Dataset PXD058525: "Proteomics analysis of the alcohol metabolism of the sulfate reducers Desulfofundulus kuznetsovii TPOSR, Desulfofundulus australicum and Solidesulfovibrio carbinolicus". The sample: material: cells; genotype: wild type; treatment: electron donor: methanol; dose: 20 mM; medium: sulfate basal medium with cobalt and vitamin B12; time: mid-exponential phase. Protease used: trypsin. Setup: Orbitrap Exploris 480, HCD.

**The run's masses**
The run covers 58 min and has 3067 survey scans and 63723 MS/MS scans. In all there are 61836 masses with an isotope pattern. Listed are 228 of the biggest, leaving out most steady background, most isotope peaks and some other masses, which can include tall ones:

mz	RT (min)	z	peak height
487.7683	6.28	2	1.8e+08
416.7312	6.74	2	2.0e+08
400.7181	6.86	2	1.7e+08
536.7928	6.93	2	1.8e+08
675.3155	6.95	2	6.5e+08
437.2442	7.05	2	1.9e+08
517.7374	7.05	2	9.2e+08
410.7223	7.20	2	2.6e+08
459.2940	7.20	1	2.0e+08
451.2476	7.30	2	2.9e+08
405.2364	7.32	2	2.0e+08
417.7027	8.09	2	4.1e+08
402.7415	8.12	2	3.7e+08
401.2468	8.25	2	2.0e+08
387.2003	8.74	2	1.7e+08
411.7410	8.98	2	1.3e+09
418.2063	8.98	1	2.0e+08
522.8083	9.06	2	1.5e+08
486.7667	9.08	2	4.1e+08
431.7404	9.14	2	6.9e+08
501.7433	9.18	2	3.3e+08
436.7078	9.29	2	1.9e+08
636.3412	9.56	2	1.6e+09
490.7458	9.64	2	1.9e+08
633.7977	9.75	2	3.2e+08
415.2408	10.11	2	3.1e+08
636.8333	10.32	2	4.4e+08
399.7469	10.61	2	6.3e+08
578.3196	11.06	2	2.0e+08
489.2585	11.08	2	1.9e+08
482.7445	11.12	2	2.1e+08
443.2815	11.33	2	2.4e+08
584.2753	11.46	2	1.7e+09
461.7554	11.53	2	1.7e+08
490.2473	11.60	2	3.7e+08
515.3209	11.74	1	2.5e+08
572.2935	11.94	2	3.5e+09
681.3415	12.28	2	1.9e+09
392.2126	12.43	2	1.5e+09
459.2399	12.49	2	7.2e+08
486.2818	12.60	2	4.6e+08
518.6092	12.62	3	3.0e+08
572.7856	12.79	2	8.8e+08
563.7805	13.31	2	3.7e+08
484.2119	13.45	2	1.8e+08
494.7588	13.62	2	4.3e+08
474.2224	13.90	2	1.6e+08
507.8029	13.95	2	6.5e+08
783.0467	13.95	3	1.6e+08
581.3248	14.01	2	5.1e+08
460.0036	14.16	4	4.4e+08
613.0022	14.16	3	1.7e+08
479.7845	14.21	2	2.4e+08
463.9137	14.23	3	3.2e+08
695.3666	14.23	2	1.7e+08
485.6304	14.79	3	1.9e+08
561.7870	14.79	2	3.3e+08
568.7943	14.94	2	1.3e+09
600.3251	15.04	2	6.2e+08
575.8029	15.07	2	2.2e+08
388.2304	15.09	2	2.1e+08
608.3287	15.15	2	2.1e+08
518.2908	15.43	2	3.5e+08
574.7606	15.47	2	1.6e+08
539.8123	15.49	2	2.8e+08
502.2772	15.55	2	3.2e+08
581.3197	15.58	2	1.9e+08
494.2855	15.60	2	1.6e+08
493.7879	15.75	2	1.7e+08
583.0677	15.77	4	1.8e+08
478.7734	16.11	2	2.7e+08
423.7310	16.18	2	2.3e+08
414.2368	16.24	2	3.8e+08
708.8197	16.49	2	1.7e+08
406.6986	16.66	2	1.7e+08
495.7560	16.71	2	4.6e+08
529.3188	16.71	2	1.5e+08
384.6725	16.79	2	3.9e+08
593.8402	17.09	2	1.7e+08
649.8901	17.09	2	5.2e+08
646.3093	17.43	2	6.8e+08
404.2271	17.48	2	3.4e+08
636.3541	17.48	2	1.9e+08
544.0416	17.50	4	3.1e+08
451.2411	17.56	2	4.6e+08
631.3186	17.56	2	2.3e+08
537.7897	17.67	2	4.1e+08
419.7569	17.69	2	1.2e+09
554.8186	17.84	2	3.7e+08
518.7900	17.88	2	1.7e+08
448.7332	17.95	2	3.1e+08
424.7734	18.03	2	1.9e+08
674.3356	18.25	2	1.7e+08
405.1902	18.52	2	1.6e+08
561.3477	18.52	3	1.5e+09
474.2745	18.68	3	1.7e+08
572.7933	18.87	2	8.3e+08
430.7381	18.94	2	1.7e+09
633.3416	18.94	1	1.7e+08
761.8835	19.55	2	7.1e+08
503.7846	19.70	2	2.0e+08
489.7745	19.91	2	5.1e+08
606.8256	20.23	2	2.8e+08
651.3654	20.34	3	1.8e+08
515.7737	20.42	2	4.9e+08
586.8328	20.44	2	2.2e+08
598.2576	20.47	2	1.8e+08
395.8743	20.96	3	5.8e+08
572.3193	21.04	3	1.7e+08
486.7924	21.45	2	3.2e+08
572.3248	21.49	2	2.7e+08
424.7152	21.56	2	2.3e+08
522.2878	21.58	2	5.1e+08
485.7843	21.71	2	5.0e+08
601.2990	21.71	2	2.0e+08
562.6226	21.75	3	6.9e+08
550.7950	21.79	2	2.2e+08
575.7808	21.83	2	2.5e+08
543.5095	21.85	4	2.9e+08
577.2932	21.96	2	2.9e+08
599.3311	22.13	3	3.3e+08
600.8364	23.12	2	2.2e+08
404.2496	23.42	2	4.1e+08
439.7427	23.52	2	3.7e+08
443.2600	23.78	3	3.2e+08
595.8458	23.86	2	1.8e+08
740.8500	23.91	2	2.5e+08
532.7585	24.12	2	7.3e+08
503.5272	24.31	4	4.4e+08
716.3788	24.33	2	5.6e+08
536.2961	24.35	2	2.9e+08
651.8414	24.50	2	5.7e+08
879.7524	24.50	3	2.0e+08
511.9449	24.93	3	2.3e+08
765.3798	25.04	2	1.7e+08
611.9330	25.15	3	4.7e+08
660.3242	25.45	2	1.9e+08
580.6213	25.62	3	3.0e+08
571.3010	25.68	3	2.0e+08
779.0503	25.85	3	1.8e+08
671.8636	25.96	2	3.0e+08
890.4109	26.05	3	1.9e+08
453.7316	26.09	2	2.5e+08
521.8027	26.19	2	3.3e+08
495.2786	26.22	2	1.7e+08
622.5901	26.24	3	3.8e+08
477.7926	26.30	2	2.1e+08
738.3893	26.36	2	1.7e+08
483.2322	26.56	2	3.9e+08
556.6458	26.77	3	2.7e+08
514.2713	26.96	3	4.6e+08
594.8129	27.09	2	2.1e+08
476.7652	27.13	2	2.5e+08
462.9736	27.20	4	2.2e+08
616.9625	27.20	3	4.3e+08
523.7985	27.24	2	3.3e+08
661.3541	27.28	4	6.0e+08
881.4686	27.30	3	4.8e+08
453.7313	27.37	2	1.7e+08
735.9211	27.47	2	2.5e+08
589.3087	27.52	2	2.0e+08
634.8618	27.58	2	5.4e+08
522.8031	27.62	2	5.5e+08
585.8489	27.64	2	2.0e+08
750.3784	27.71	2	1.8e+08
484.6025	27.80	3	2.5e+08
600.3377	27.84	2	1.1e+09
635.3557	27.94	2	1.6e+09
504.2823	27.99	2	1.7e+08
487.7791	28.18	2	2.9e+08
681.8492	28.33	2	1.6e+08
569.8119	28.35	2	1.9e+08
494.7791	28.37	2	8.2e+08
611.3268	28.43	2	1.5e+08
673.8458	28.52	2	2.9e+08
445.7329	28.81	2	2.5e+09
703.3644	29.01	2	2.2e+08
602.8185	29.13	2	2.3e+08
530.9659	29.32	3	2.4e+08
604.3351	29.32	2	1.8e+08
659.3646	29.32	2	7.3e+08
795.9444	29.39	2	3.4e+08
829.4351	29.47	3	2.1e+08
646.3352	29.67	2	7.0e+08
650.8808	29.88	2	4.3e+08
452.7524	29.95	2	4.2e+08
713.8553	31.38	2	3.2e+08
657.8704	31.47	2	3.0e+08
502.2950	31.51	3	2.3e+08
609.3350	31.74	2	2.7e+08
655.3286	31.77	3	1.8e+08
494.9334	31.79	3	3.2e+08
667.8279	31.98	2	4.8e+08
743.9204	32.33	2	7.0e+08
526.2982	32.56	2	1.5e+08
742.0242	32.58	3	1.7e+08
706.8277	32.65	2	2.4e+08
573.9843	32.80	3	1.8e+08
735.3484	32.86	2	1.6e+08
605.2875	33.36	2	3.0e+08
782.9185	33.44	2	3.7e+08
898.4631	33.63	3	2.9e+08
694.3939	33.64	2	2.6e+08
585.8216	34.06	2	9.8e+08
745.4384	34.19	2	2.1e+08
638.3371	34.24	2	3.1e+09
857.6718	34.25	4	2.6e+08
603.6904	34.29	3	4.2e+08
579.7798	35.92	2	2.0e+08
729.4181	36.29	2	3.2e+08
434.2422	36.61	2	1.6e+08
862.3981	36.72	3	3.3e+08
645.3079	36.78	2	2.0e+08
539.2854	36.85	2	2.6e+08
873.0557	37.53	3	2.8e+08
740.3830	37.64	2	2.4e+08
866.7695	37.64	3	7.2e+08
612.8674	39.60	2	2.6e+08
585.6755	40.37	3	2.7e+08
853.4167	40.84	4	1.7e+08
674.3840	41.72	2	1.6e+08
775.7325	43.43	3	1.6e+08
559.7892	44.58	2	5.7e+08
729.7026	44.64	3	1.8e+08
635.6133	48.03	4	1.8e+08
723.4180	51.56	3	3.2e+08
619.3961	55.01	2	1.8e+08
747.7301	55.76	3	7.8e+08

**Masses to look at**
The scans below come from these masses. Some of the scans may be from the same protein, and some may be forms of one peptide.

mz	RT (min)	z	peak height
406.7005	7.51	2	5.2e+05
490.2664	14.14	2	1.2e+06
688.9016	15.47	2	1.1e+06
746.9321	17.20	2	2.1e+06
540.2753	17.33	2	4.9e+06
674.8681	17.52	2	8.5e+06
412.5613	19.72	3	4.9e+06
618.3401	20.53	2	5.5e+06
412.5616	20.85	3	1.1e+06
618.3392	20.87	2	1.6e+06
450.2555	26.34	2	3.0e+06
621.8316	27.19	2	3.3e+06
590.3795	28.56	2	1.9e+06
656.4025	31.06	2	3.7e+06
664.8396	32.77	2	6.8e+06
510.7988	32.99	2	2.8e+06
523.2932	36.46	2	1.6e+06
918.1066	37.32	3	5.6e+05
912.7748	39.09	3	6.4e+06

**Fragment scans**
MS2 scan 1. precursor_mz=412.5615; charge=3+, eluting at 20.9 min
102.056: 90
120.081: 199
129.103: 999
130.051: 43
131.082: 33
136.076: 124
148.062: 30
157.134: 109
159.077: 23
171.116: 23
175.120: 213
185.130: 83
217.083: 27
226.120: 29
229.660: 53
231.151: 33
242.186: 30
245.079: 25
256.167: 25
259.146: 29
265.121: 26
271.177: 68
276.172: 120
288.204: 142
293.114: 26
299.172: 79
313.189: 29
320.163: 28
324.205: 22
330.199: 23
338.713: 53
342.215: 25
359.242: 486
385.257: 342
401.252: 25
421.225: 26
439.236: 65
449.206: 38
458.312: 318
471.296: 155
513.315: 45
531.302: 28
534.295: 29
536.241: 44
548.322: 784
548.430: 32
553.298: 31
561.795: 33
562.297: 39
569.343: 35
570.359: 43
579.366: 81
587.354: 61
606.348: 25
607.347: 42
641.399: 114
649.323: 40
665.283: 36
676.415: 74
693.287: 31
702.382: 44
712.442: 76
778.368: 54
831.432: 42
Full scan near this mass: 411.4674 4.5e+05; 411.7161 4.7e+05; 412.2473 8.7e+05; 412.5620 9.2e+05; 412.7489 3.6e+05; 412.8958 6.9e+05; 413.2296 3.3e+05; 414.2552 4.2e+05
Peak assignments: 175.120: y1 +R | 288.204: y2 +I | 702.382: y6 | 831.432: y7 +E | 242.186: b2 +KI | 534.295: b4 +YE | 271.177: y2-17 | 102.056: imm(E) | 136.076: imm(Y)
Best candidate: KIYEEEGVIR
Chance of being right: 90%
Source protein: DUF35 domain-containing protein (SAMN02745218_01012, A0A1M4X6I9, Desulfofundulus australicus)

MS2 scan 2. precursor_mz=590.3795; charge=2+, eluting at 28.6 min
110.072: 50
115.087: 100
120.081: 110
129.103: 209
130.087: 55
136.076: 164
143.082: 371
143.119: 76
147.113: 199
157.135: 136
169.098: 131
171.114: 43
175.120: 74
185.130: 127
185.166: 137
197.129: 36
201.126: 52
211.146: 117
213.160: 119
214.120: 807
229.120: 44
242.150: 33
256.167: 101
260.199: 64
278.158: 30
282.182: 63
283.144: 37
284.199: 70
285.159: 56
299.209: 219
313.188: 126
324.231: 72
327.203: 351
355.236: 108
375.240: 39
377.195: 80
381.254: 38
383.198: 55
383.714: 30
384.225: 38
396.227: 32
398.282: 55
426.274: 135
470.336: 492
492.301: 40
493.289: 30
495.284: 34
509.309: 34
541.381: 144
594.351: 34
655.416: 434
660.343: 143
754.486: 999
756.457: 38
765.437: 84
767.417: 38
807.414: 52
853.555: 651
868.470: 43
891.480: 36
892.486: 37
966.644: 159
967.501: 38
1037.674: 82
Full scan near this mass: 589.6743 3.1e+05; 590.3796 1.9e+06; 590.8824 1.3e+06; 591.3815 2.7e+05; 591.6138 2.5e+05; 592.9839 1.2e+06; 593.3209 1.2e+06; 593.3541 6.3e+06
Peak assignments: 147.113: y1 +K | 260.199: y2 +I | 470.336: y4 +PL | 655.416: y6 +NA | 754.486: y7 +V | 853.555: y8 +V | 966.644: y9 +L | 1037.674: y10 +A | 143.082: b2 +AA | 214.120: b3 +A | 327.203: b4 +L | 426.274: b5 +V | 129.103: y1-18 | 130.087: y1-17 | 115.087: a2 | 299.209: a4 | 398.282: a5 | 157.135: internal AL-28 | 169.098: internal AP | 185.130: internal AL | 185.166: internal LV-28 | 211.146: internal PL | 213.160: internal LV | 256.167: internal AAL | 282.182: internal APL | 283.144: internal NAP | 284.199: internal ALV | 285.159: internal VNA | 313.188: internal VVN | 324.231: internal PLI | 355.236: internal AALV | 384.225: internal VVNA | 396.227: internal NAPL
Best candidate: AAALVVNAPLIK
Chance of being right: 99%
Source protein: a variant or close relative of Outer membrane homotrimeric porin (C3Y92_13650, A0A4P6I2X6, Solidesulfovibrio carbinolicus)

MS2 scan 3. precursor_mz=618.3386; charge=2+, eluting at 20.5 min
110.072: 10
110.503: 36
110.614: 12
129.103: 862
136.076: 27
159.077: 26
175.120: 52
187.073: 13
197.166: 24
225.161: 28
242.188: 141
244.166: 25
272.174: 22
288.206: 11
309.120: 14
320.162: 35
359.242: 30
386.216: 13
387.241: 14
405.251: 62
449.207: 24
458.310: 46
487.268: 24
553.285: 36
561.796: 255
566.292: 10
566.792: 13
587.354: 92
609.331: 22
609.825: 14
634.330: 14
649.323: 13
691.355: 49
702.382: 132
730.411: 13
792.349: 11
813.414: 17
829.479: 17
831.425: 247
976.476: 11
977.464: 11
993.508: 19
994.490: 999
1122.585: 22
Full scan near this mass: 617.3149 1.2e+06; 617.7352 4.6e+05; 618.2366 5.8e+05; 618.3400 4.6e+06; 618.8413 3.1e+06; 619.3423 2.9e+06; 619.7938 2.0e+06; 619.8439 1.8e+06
Same neutral mass as scan 1, in a different charge state and at about the same time. The peaks in common include scan 1's b2, y1, y2, y6 and y7.
Peak assignments: 175.120: y1 +R | 288.206: y2 +I | 702.382: y6 | 831.425: y7 +E | 994.490: y8 +Y | 242.188: b2 +KI | 405.251: b3 +Y | 813.414: y7-18 | 976.476: y8-18 | 977.464: y8-17 | 225.161: b2-17 | 387.241: b3-18 | 609.331: prec-18(2+) | 609.825: prec-17(2+) | 159.077: internal EG-28 | 187.073: internal EG | 136.076: imm(Y)
Best candidate: KIYEEEGVIR
Chance of being right: 85%
Close rivals: IKYEEEGVIR (prob. 15%)
Two adjacent residues could be the other way round.
Source protein: DUF35 domain-containing protein (SAMN02745218_01012, A0A1M4X6I9, Desulfofundulus australicus)

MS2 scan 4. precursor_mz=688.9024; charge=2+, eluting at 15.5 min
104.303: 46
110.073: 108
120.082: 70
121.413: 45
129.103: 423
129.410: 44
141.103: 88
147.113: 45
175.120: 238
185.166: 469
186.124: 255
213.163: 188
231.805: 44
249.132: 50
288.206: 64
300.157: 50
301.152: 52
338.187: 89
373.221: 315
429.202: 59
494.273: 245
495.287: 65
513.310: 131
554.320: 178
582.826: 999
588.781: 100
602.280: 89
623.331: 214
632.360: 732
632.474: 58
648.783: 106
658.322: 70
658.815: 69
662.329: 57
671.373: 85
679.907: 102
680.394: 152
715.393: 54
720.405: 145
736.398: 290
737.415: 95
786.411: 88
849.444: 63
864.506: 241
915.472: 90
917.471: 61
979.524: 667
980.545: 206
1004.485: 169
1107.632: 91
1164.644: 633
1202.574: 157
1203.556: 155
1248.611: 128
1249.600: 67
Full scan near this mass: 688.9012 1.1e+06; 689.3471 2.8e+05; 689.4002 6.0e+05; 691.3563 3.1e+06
Peak assignments: 175.120: y1 +R | 338.187: y2 +Y | 494.273: y4 +GV | 623.331: y5 +E | 736.398: y6 +L | 864.506: y7 +K | 979.524: y8 +D | 1107.632: y9 +K | 554.320: y9(2+) | 1164.644: y10 +G | 582.826: y10(2+) | 632.360: y11(2+) +V | 213.163: b2 +IV | 513.310: b5 +GKD | 495.287: b5-18 | 185.166: a2 | 679.907: prec-18(2+) | 680.394: prec-17(2+) | 186.124: internal GK | 300.157: internal LEG | 301.152: internal GKD
Best candidate: IVGKDKLEGVYR
Chance of being right: 99%
Source protein: Extracellular endo-alpha-(1->5)-L-arabinanase C-terminal domain-containing protein (C3Y92_00285, A0A4V0YQB9, Solidesulfovibrio carbinolicus)

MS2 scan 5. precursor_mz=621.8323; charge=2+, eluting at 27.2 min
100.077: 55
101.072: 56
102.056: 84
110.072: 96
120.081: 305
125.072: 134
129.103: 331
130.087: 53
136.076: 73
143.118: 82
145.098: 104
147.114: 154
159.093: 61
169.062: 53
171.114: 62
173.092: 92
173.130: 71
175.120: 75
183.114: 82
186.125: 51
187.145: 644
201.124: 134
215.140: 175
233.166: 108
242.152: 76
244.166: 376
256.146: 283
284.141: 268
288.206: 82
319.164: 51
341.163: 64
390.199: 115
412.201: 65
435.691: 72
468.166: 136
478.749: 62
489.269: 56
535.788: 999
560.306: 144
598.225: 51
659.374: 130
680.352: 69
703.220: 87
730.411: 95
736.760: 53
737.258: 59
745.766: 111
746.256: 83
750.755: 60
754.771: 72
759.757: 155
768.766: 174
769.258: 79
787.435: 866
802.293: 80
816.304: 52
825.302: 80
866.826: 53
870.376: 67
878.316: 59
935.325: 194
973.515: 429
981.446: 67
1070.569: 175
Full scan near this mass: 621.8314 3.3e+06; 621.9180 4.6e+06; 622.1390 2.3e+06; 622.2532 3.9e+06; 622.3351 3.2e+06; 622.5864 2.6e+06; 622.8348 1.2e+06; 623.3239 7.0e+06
Peak assignments: 147.114: y1 +K | 319.164: y3 +GD | 390.199: y4 +A | 489.269: y5 +V | 560.306: y6 +A | 659.374: y7 +V | 730.411: y8 +A | 787.435: y9 +G | 973.515: y10 +W | 1070.569: y11 +P | 535.788: y11(2+) | 173.092: b2 +AT | 129.103: y1-18 | 130.087: y1-17 | 478.749: y10-17(2+) | 145.098: a2 | 242.152: a3 | 341.163: internal PWG | 412.201: internal PWGA | 159.093: imm(W)
Best candidate: ATPWGAVAVAGDK
Chance of being right: 99%
Source protein: a variant or close relative of Outer membrane homotrimeric porin (C3Y92_13650, A0A4P6I2X6, Solidesulfovibrio carbinolicus)

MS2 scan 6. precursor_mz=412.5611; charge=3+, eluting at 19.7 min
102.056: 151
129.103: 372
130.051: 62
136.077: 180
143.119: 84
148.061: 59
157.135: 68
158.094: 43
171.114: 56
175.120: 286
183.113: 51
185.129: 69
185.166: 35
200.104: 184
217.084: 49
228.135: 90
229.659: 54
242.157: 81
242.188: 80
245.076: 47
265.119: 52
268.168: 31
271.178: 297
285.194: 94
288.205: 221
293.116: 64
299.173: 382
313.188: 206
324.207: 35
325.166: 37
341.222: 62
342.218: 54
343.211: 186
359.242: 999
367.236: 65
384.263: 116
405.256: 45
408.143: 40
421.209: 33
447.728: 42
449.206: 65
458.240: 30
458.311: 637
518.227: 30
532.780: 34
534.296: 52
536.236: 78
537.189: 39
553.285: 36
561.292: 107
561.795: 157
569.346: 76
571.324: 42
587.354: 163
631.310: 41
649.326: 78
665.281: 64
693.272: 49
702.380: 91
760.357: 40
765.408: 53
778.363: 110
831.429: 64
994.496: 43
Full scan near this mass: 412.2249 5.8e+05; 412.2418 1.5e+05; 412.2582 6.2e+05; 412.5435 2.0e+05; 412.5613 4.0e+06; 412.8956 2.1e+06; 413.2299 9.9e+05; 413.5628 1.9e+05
The same neutral mass as scan 3, in a different charge state. Shared peaks include scan 3's b2, b3, y1, y2, y6, y7 and y8.
Peak assignments: 175.120: y1 +R | 288.205: y2 +I | 702.380: y6 | 831.429: y7 +E | 994.496: y8 +Y | 242.188: b2 +KI | 405.256: b3 +Y | 534.296: b4 +E | 158.094: y1-17 | 271.178: y2-17 | 102.056: imm(E) | 136.077: imm(Y)
Best candidate: KIYEEEGVIR
Chance of being right: 90%
Source protein: DUF35 domain-containing protein (SAMN02745218_01012, A0A1M4X6I9, Desulfofundulus australicus)
Likely co-fragmented peptide: LGGLEGHLDPAR/3 at m/z 412.22, with 171.114: b2 | 228.135: b3 | 341.222: b4 | 343.211: y3 | 458.240: y4 | 571.324: y5 | 765.408: y7

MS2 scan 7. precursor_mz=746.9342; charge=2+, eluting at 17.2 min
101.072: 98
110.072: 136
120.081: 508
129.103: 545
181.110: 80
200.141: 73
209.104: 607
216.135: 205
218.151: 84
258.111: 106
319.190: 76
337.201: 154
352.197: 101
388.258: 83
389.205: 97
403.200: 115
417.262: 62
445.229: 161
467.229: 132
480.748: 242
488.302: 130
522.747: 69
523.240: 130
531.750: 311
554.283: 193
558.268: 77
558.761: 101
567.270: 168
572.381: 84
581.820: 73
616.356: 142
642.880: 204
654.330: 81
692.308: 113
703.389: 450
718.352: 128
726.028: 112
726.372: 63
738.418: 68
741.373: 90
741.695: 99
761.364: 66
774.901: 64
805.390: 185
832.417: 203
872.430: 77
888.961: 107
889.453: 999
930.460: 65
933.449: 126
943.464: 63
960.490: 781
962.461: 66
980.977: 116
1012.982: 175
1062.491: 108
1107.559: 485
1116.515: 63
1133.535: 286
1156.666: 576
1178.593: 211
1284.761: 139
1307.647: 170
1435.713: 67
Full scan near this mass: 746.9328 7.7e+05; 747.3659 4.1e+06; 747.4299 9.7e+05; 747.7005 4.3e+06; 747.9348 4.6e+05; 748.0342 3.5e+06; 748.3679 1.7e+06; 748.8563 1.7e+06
Peak assignments: 218.151: y2 +AK | 388.258: y4 +GI | 572.381: y6 +AI | 1156.666: y12 | 1284.761: y13 +K | 642.880: y13(2+) | 209.104: b2 +HA | 337.201: b3 +K | 581.820: b12(2+) | 129.103: y1-18 | 200.141: y2-18 | 319.190: b3-18 | 805.390: b8-17 | 403.200: b8-17(2+) | 181.110: a2 | 738.418: prec-17(2+) | 110.072: imm(H)
Best candidate: HAKPSDSVVAIGIAK
Chance of being right: 90%
Source protein: Extracellular endo-alpha-(1->5)-L-arabinanase C-terminal domain-containing protein (C3Y92_00285, A0A4V0YQB9, Solidesulfovibrio carbinolicus)
Likely co-fragmented peptide: SKTM[+15.9949]NNLQEAFAGESQANRK/3 at m/z 747.37, with 216.135: b2 | 417.262: y3 | 616.356: y5 | 692.308: b6 | 703.389: y6 | 889.453: y8 | 933.449: b8 | 960.490: y9 | 1062.491: b9 | 1107.559: y10 | 1133.535: b10 | 1178.593: y11 | 1307.647: y12

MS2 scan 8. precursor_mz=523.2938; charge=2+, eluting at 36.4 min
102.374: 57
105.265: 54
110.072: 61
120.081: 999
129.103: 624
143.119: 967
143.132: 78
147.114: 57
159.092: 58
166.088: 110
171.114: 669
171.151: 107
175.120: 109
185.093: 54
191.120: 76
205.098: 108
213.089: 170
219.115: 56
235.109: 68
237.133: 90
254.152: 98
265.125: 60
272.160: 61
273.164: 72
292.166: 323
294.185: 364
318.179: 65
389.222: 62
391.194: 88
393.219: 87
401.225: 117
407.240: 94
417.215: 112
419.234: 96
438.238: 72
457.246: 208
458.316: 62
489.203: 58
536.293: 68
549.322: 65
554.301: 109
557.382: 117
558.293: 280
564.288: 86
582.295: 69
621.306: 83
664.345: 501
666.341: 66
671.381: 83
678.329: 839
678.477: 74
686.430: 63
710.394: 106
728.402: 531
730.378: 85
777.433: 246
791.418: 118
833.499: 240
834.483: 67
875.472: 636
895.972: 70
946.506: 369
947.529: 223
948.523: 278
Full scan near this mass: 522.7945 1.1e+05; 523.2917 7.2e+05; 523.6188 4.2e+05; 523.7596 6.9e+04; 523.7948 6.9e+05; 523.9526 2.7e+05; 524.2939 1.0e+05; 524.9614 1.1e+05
Peak assignments: 166.088: y1 +F | 294.185: y2 +K | 457.246: y3 +Y | 558.293: y4 +T | 671.381: y5 +L | 728.402: y6 +G | 875.472: y7 +F | 438.238: y7(2+) | 946.506: y8 +A | 171.114: b2 +VA | 318.179: b3 +F | 710.394: y6-18 | 143.119: a2 | 191.120: internal AF-28 | 205.098: internal FG | 219.115: internal AF | 254.152: internal GLT-18 | 272.160: internal GLT | 292.166: internal YK | 389.222: internal AFGL | 419.234: internal FGLT | 120.081: imm(F)
Best candidate: VAFGLTYKF
Chance of being right: 99%
Source protein: Outer membrane homotrimeric porin (C3Y92_13650, A0A4P6I2X6, Solidesulfovibrio carbinolicus)

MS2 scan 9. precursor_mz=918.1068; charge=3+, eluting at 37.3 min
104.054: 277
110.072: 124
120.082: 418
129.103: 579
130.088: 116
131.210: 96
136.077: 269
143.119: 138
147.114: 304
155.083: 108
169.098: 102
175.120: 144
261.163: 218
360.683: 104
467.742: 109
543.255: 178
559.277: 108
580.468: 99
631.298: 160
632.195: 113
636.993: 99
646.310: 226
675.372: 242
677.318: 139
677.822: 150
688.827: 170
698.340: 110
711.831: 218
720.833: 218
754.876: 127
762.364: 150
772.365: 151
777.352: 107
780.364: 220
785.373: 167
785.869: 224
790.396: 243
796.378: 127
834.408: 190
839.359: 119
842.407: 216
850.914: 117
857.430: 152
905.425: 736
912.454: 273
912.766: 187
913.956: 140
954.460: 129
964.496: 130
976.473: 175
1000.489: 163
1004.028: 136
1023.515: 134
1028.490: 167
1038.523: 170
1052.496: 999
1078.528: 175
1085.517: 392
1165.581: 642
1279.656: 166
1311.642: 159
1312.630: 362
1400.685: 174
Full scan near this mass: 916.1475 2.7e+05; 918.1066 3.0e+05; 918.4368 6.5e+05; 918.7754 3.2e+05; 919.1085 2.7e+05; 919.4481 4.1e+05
Peak assignments: 147.114: y1 +K | 675.372: y6 | 790.396: y7 +D | 905.425: y8 +D | 1052.496: y9 +F | 1165.581: y10 +L | 1312.630: y11 +F | 785.869: y14(2+) +GNS | 834.408: y15(2+) +P | 631.298: b5 | 842.407: b7 +PN | 1028.490: b8 +W | 1085.517: b9 +G | 543.255: b9(2+) | 677.318: b12(2+) +PGN | 720.833: b13(2+) +S | 850.914: b15(2+) +FL | 129.103: y1-18 | 130.088: y1-17 | 777.352: y14-17(2+) | 711.831: b13-18(2+) | 785.373: b14-18(2+) | 1000.489: a8 | 155.083: internal GP | 261.163: internal FL | 104.054: imm(M) | 120.082: imm(F) | 677.822: b12(2+) iso1
Best candidate: MPM[+15.9949]VRPNWGPGNSFLFDDSQELAK
Chance of being right: 55%
Close rivals: M[+15.9949]PMVRPNWGPGNSFLFDDSQELAK (prob. 40%)
Same sequence; the site is what is uncertain.
Source protein: Outer membrane homotrimeric porin (C3Y92_13650, A0A4P6I2X6, Solidesulfovibrio carbinolicus)

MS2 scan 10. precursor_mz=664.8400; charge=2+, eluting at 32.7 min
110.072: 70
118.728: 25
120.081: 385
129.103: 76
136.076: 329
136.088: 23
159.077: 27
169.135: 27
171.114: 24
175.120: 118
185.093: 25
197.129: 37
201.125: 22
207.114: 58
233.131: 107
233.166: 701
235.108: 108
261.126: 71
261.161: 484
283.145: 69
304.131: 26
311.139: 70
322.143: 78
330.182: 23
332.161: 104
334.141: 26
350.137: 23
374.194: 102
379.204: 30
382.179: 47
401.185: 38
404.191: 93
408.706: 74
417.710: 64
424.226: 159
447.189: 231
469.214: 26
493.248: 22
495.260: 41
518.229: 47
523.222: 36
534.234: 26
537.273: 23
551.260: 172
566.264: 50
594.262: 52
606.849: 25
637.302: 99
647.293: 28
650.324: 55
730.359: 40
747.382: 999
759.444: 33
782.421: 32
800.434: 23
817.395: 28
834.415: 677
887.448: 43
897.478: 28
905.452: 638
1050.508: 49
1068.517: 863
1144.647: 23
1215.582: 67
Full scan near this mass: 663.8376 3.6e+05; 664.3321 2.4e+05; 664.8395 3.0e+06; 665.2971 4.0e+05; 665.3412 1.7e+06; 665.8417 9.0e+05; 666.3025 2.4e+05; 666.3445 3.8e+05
Peak assignments: 175.120: y1 +R | 404.191: y4 +GGD | 551.260: y5 +F | 650.324: y6 +V | 747.382: y7 +P | 374.194: y7(2+) | 834.415: y8 +S | 417.710: y8(2+) | 905.452: y9 +A | 1068.517: y10 +Y | 1215.582: y11 +F | 261.161: b2 +LF | 424.226: b3 +Y | 495.260: b4 +A | 534.234: y5-17 | 730.359: y7-17 | 817.395: y8-17 | 408.706: y8-18(2+) | 887.448: y9-18 | 1050.508: y10-18 | 233.166: a2 | 159.077: internal AS | 169.135: internal PV-28 | 185.093: internal SP | 197.129: internal PV | 207.114: internal YA-28 | 235.108: internal YA | 283.145: internal FY-28 | 304.131: internal YAS-18 | 311.139: internal FY | 322.143: internal YAS | 382.179: internal FYA | 120.081: imm(F) | 136.076: imm(Y)
Best candidate: LFYASPVFGGDR
Chance of being right: 99%
Source protein: Outer membrane homotrimeric porin (C3Y92_13650, A0A4P6I2X6, Solidesulfovibrio carbinolicus)

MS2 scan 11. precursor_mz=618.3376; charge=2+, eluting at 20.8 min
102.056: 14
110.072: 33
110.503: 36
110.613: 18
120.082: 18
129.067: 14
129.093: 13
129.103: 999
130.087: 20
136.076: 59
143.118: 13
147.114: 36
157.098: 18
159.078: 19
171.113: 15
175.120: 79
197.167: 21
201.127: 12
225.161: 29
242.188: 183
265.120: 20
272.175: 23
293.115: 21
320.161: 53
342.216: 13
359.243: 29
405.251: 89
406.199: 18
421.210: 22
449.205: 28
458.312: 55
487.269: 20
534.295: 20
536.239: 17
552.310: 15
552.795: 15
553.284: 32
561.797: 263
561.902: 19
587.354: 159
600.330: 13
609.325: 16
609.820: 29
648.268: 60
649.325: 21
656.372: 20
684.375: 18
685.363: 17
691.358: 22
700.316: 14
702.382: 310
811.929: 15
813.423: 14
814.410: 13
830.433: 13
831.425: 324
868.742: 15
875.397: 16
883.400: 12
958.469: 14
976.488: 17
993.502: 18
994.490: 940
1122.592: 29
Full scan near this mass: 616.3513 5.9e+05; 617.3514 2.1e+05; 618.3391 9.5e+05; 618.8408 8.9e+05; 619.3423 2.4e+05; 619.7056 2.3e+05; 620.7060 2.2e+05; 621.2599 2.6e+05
The same neutral mass as scan 6, in a different charge state. The peaks in common include scan 6's b2, b3, b4, y1, y6, y7 and y8.
Peak assignments: 175.120: y1 +R | 702.382: y6 | 831.425: y7 +E | 994.490: y8 +Y | 242.188: b2 +KI | 405.251: b3 +Y | 534.295: b4 +E | 684.375: y6-18 | 225.161: b2-17 | 609.820: prec-17(2+) | 129.103: internal GV-28 | 157.098: internal GV | 265.120: internal YE-28 | 293.115: internal YE | 406.199: internal IYE | 102.056: imm(E) | 136.076: imm(Y)
Best candidate: KIYEEEGVIR
Chance of being right: 85%
Source protein: DUF35 domain-containing protein (SAMN02745218_01012, A0A1M4X6I9, Desulfofundulus australicus)

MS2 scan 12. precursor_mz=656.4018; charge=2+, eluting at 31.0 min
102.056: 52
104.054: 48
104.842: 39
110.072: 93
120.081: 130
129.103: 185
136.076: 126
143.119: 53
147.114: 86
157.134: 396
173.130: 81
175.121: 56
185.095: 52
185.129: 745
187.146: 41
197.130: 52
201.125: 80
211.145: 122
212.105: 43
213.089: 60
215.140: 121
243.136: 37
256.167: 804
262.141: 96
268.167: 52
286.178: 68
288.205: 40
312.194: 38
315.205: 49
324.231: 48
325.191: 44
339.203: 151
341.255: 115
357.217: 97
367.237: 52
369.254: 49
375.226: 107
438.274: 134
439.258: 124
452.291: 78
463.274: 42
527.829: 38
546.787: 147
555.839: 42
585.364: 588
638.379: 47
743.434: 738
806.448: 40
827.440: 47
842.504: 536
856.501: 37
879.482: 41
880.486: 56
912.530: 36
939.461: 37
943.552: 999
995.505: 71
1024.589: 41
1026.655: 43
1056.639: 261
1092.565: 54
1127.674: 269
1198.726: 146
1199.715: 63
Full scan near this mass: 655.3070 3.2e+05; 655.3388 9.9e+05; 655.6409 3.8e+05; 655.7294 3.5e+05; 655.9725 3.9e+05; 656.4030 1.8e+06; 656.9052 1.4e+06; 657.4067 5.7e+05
Peak assignments: 147.114: y1 +K | 262.141: y2 +D | 375.226: y3 +I | 585.364: y5 +PL | 743.434: y7 +SA | 842.504: y8 +V | 943.552: y9 +T | 1056.639: y10 +L | 1127.674: y11 +A | 185.129: b2 +IA | 256.167: b3 +A | 369.254: b4 +L | 129.103: y1-18 | 357.217: y3-18 | 463.274: y9-18(2+) | 452.291: b5-18 | 157.134: a2 | 341.255: a4 | 173.130: internal TV-28 | 187.146: internal LT-28 | 197.130: internal LT-18 | 201.125: internal TV | 211.145: internal PL | 215.140: internal LT | 268.167: internal ALT-18 | 286.178: internal ALT | 324.231: internal PLI | 439.258: internal PLID
Best candidate: IAALTVSAPLIDK
Chance of being right: 99%
Source protein: Outer membrane homotrimeric porin (C3Y92_13650, A0A4P6I2X6, Solidesulfovibrio carbinolicus)

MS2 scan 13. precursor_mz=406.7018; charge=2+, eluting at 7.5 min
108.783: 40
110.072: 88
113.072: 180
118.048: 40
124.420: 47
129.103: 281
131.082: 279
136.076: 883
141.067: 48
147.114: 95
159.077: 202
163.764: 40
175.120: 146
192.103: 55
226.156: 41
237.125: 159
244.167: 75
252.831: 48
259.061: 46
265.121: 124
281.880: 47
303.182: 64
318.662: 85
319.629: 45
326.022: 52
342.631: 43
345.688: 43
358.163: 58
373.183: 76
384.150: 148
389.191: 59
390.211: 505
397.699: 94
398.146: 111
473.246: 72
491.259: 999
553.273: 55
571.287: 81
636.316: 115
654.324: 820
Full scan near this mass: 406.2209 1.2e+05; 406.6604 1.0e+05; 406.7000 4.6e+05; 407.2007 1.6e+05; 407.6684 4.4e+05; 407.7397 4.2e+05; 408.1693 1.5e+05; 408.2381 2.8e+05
Peak assignments: 175.120: y1 +R | 303.182: y2 +Q | 390.211: y3 +S | 491.259: y4 +T | 654.324: y5 +Y | 159.077: b2 +GT | 373.183: y3-17 | 473.246: y4-18 | 237.125: y4-18(2+) | 636.316: y5-18 | 318.662: y5-18(2+) | 141.067: b2-18 | 131.082: a2 | 397.699: prec-18(2+) | 265.121: internal TY | 136.076: imm(Y)
Best candidate: GTYTSQR
Chance of being right: 99%
Source protein: Extracellular endo-alpha-(1->5)-L-arabinanase C-terminal domain-containing protein (C3Y92_00285, A0A4V0YQB9, Solidesulfovibrio carbinolicus)

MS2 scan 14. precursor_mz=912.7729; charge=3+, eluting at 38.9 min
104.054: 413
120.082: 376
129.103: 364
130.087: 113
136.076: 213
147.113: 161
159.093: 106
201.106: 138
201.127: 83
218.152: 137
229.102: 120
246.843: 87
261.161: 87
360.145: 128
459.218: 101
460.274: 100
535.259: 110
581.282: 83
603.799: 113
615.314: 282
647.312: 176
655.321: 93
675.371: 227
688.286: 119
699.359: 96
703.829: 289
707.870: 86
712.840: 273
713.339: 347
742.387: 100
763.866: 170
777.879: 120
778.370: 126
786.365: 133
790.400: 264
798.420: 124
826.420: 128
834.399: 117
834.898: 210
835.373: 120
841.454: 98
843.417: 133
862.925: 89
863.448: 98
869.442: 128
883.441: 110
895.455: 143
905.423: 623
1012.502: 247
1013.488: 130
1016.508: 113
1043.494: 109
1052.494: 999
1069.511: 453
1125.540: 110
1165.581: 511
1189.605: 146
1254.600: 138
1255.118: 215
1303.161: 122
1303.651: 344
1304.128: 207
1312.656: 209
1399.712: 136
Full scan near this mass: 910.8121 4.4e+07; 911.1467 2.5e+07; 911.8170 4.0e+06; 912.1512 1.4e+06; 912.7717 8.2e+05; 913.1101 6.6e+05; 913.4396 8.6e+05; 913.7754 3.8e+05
Peak assignments: 147.113: y1 +K | 218.152: y2 +A | 460.274: y4 +EL | 675.371: y6 +SQ | 790.400: y7 +D | 905.423: y8 +D | 1052.494: y9 +F | 1165.581: y10 +L | 1312.656: y11 +F | 834.399: y15(2+) | 862.925: y16(2+) +G | 1254.600: y22(2+) | 1303.161: y23(2+) +P | 229.102: b2 +MP | 360.145: b3 +M | 459.218: b4 +V | 615.314: b5 +R | 826.420: b7 +PN | 1012.502: b8 +W | 1069.511: b9 +G | 535.259: b9(2+) | 712.840: b13(2+) | 786.365: b14(2+) +F | 129.103: y1-18 | 130.087: y1-17 | 201.127: y2-17 | 703.829: b13-18(2+) | 201.106: a2 | 798.420: a7 | 261.161: internal FL | 104.054: imm(M) | 120.082: imm(F) | 159.093: imm(W) | 713.339: b13(2+) iso1 | 834.898: y15(2+) iso1
Best candidate: MPMVRPNWGPGNSFLFDDSQELAK
Chance of being right: 99%
Source protein: Outer membrane homotrimeric porin (C3Y92_13650, A0A4P6I2X6, Solidesulfovibrio carbinolicus)

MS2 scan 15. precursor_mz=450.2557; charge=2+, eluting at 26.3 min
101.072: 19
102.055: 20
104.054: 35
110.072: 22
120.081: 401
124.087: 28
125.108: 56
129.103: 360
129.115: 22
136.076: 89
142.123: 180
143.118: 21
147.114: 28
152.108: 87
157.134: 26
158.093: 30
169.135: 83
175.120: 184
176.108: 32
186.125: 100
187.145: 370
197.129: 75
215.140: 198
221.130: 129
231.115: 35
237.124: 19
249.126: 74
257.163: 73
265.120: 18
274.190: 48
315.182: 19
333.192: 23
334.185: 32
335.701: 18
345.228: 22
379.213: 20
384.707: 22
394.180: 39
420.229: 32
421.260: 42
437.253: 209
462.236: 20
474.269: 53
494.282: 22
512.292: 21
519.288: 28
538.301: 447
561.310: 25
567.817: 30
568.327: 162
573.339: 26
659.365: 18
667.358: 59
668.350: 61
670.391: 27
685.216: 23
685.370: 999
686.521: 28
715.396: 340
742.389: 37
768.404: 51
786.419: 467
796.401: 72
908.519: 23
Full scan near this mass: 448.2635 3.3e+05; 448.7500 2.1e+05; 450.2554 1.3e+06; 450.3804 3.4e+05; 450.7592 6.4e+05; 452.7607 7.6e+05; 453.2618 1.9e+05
Peak assignments: 175.120: y1 +R | 274.190: y2 +V | 437.253: y3 +Y | 538.301: y4 +T | 685.370: y5 +F | 786.419: y6 +T | 215.140: b2 +LT | 158.093: y1-17 | 257.163: y2-17 | 420.229: y3-17 | 667.358: y5-18 | 668.350: y5-17 | 334.185: y5-18(2+) | 768.404: y6-18 | 384.707: y6-18(2+) | 197.129: b2-18 | 187.145: a2 | 221.130: internal TF-28 | 231.115: internal TF-18 | 237.124: internal TY-28 | 249.126: internal TF | 265.120: internal TY | 120.081: imm(F) | 129.115: imm(R) | 136.076: imm(Y)
Best candidate: LTFTYVR
Chance of being right: 99%
Source protein: Outer membrane homotrimeric porin (C3Y92_13650, A0A4P6I2X6, Solidesulfovibrio carbinolicus)

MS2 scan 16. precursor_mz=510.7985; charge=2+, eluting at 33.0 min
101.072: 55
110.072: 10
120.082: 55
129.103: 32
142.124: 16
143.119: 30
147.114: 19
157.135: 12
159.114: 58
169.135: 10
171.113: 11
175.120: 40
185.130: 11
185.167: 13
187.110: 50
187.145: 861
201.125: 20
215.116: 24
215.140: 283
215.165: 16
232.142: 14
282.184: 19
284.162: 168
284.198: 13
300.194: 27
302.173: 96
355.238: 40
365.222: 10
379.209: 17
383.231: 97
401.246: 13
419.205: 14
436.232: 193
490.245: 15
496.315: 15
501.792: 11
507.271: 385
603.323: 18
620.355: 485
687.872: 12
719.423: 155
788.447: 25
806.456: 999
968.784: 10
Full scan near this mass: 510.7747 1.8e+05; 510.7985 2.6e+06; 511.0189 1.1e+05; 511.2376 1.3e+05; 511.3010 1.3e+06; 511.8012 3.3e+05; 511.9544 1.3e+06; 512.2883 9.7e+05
Peak assignments: 175.120: y1 +R | 232.142: y2 +G | 379.209: y3 +F | 436.232: y4 +G | 507.271: y5 +A | 620.355: y6 +L | 719.423: y7 +V | 806.456: y8 +S | 215.140: b2 +TL | 302.173: b3 +S | 401.246: b4 +V | 215.116: y2-17 | 419.205: y4-17 | 490.245: y5-17 | 603.323: y6-17 | 788.447: y8-18 | 284.162: b3-18 | 383.231: b4-18 | 496.315: b5-18 | 187.145: a2 | 501.792: prec-18(2+) | 157.135: internal LA-28 | 159.114: internal SV-28 | 185.130: internal LA | 187.110: internal SV | 201.125: internal LS | 282.184: internal LSV-18 | 284.198: internal VLA | 300.194: internal LSV | 120.082: imm(F)
Best candidate: TLSVLAGFGR
Chance of being right: 99%
Source protein: Outer membrane homotrimeric porin (C3Y92_13650, A0A4P6I2X6, Solidesulfovibrio carbinolicus)

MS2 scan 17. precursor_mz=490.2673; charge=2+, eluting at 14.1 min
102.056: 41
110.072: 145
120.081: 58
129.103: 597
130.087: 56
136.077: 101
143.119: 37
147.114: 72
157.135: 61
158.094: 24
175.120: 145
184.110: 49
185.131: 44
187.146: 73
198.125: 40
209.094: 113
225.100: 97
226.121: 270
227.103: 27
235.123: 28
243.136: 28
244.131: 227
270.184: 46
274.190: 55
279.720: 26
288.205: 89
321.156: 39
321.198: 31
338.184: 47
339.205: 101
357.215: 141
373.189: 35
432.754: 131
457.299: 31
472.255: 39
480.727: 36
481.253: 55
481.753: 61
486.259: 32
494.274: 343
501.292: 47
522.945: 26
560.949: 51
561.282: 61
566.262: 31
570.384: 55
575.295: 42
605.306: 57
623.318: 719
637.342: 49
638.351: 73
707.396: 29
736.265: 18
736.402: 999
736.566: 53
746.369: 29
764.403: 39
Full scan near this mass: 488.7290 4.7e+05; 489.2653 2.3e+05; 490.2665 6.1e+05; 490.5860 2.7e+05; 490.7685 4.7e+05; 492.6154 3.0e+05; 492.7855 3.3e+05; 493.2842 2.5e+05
Compared with scan 4, the neutral mass is about 397.27 Da lighter. Shared peaks include that scan's y1, y2, y4, y5 and y6.
Peak assignments: 175.120: y1 +R | 338.184: y2 +Y | 494.274: y4 +GV | 623.318: y5 +E | 736.402: y6 +L | 432.754: y7(2+) +K | 244.131: b2 +DK | 357.215: b3 +L | 486.259: b4 +E | 158.094: y1-17 | 321.156: y2-17 | 605.306: y5-18 | 226.121: b2-18 | 227.103: b2-17 | 339.205: b3-18 | 481.753: prec-17(2+) | 243.136: internal LE | 102.056: imm(E) | 136.077: imm(Y)
Best candidate: DKLEGVYR
Chance of being right: 95%
Source protein: Extracellular endo-alpha-(1->5)-L-arabinanase C-terminal domain-containing protein (C3Y92_00285, A0A4V0YQB9, Solidesulfovibrio carbinolicus)

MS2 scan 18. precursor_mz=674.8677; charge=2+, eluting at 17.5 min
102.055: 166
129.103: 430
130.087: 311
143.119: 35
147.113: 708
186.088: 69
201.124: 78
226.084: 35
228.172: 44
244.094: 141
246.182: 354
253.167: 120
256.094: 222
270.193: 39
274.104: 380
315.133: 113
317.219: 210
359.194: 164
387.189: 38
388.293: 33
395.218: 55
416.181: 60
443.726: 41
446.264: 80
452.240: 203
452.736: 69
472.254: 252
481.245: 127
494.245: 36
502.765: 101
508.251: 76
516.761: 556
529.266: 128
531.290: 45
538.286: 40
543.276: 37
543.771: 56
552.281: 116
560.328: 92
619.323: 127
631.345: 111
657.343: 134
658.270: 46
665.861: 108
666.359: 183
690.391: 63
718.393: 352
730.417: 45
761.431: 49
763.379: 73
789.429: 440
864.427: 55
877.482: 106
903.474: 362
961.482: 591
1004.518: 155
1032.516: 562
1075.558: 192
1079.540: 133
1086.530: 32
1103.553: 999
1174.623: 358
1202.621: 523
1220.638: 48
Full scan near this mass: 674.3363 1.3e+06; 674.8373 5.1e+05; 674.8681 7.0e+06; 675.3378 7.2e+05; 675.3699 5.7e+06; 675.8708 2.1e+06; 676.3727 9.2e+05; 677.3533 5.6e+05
Peak assignments: 147.113: y1 +K | 246.182: y2 +V | 317.219: y3 +A | 446.264: y4 +E | 631.345: y6 +AN | 730.417: y7 +V | 877.482: y8 +F | 1079.540: y10 +SD | 270.193: b2 +LR | 472.254: b4 +SD | 619.323: b5 +F | 718.393: b6 +V | 789.429: b7 +A | 395.218: b7(2+) | 903.474: b8 +N | 452.240: b8(2+) | 1032.516: b9 +E | 516.761: b9(2+) | 1103.553: b10 +A | 552.281: b10(2+) | 1202.621: b11 +V | 129.103: y1-18 | 130.087: y1-17 | 228.172: y2-18 | 543.276: y5-17 | 253.167: b2-17 | 443.726: b8-17(2+) | 508.251: b9-17(2+) | 1086.530: b10-17 | 543.771: b10-17(2+) | 761.431: a7 | 1004.518: a9 | 1075.558: a10 | 1174.623: a11 | 665.861: prec-18(2+) | 666.359: prec-17(2+) | 186.088: internal AN | 226.084: internal NE-18 | 244.094: internal NE | 315.133: internal ANE | 102.055: imm(E)
Best candidate: LRSDFVANEAVK
Chance of being right: 99%
Source protein: Outer membrane homotrimeric porin (C3Y92_13650, A0A4P6I2X6, Solidesulfovibrio carbinolicus)

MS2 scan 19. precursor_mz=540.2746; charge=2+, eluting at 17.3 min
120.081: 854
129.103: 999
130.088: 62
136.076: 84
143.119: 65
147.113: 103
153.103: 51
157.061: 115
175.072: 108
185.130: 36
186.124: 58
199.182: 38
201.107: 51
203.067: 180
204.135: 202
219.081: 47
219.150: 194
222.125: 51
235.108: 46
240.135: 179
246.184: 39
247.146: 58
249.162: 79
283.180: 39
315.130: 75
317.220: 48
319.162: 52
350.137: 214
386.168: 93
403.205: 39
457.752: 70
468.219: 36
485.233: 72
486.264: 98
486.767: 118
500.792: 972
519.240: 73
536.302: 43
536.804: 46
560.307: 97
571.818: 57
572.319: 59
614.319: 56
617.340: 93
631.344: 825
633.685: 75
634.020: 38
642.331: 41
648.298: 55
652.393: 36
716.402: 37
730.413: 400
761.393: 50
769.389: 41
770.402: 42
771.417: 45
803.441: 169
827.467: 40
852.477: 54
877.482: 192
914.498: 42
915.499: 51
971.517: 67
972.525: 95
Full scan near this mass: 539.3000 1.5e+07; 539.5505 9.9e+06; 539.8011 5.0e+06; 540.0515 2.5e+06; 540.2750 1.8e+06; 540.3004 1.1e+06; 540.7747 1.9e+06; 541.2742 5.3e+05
Against scan 18, the neutral mass is about 269.19 Da lighter. The peaks in common include that scan's y1, y2, y3, y6, y7 and y8. Shifted by that mass: that scan's b4 to 203.067 (b2 here), b5 to 350.137 (b3 here).
Peak assignments: 147.113: y1 +K | 246.184: y2 +V | 317.220: y3 +A | 560.307: y5 +NE | 631.344: y6 +A | 730.413: y7 +V | 877.482: y8 +F | 203.067: b2 +SD | 350.137: b3 +F | 129.103: y1-18 | 130.088: y1-17 | 614.319: y6-17 | 175.072: a2 | 315.130: internal ANE | 386.168: internal ANEA | 120.081: imm(F)
Best candidate: SDFVANEAVK
Chance of being right: 99%
Source protein: Outer membrane homotrimeric porin (C3Y92_13650, A0A4P6I2X6, Solidesulfovibrio carbinolicus)
Likely co-fragmented peptide: EKPMKGEVIAVGPGKLAEDGK/4 at m/z 539.05, with 204.135: y2 | 319.162: y3 | 519.240: y5 | 914.498: y9 | 971.517: y10

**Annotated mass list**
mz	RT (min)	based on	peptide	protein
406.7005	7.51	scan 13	GTYTSQR	Extracellular endo-alpha-(1->5)-L-arabinanase C-terminal domain-containing protein (A0A4V0YQB9)
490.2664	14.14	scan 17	DKLEGVYR	Extracellular endo-alpha-(1->5)-L-arabinanase C-terminal domain-containing protein (A0A4V0YQB9)
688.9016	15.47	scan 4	IVGKDKLEGVYR	Extracellular endo-alpha-(1->5)-L-arabinanase C-terminal domain-containing protein (A0A4V0YQB9)
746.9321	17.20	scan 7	HAKPSDSVVAIGIAK	Extracellular endo-alpha-(1->5)-L-arabinanase C-terminal domain-containing protein (A0A4V0YQB9)
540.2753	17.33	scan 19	SDFVANEAVK	Outer membrane homotrimeric porin (A0A4P6I2X6)
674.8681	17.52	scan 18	LRSDFVANEAVK	Outer membrane homotrimeric porin (A0A4P6I2X6)
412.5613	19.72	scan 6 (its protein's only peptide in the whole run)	KIYEEEGVIR	DUF35 domain-containing protein (A0A1M4X6I9) (rests on one peptide)
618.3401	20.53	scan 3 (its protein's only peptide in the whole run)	KIYEEEGVIR	DUF35 domain-containing protein (A0A1M4X6I9) (rests on one peptide)
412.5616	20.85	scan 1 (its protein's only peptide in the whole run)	KIYEEEGVIR	DUF35 domain-containing protein (A0A1M4X6I9) (rests on one peptide)
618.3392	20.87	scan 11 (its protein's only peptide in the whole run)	KIYEEEGVIR	DUF35 domain-containing protein (A0A1M4X6I9) (rests on one peptide)
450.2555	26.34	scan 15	LTFTYVR	Outer membrane homotrimeric porin (A0A4P6I2X6)
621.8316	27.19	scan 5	ATPWGAVAVAGDK	a variant or close relative of Outer membrane homotrimeric porin (A0A4P6I2X6)
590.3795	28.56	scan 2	AAALVVNAPLIK	a variant or close relative of Outer membrane homotrimeric porin (A0A4P6I2X6)
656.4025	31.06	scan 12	IAALTVSAPLIDK	Outer membrane homotrimeric porin (A0A4P6I2X6)
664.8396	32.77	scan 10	LFYASPVFGGDR	Outer membrane homotrimeric porin (A0A4P6I2X6)
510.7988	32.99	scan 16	TLSVLAGFGR	Outer membrane homotrimeric porin (A0A4P6I2X6)
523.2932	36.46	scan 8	VAFGLTYKF	Outer membrane homotrimeric porin (A0A4P6I2X6)
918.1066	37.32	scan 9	MPM[+15.9949]VRPNWGPGNSFLFDDSQELAK (site uncertain)	Outer membrane homotrimeric porin (A0A4P6I2X6)
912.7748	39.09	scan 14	MPMVRPNWGPGNSFLFDDSQELAK	Outer membrane homotrimeric porin (A0A4P6I2X6)

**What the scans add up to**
- Scans 2, 5, 8, 9, 10, 12, 14, 15, 16, 18 and 19: 10 peptides of Outer membrane homotrimeric porin (C3Y92_13650, A0A4P6I2X6, Solidesulfovibrio carbinolicus) or of its close relatives.
- Scans 4, 7, 13 and 17: 4 peptides of Extracellular endo-alpha-(1->5)-L-arabinanase C-terminal domain-containing protein (C3Y92_00285, A0A4V0YQB9, Solidesulfovibrio carbinolicus). These scans cover residues 77-83 and 112-138 of its 141 residues.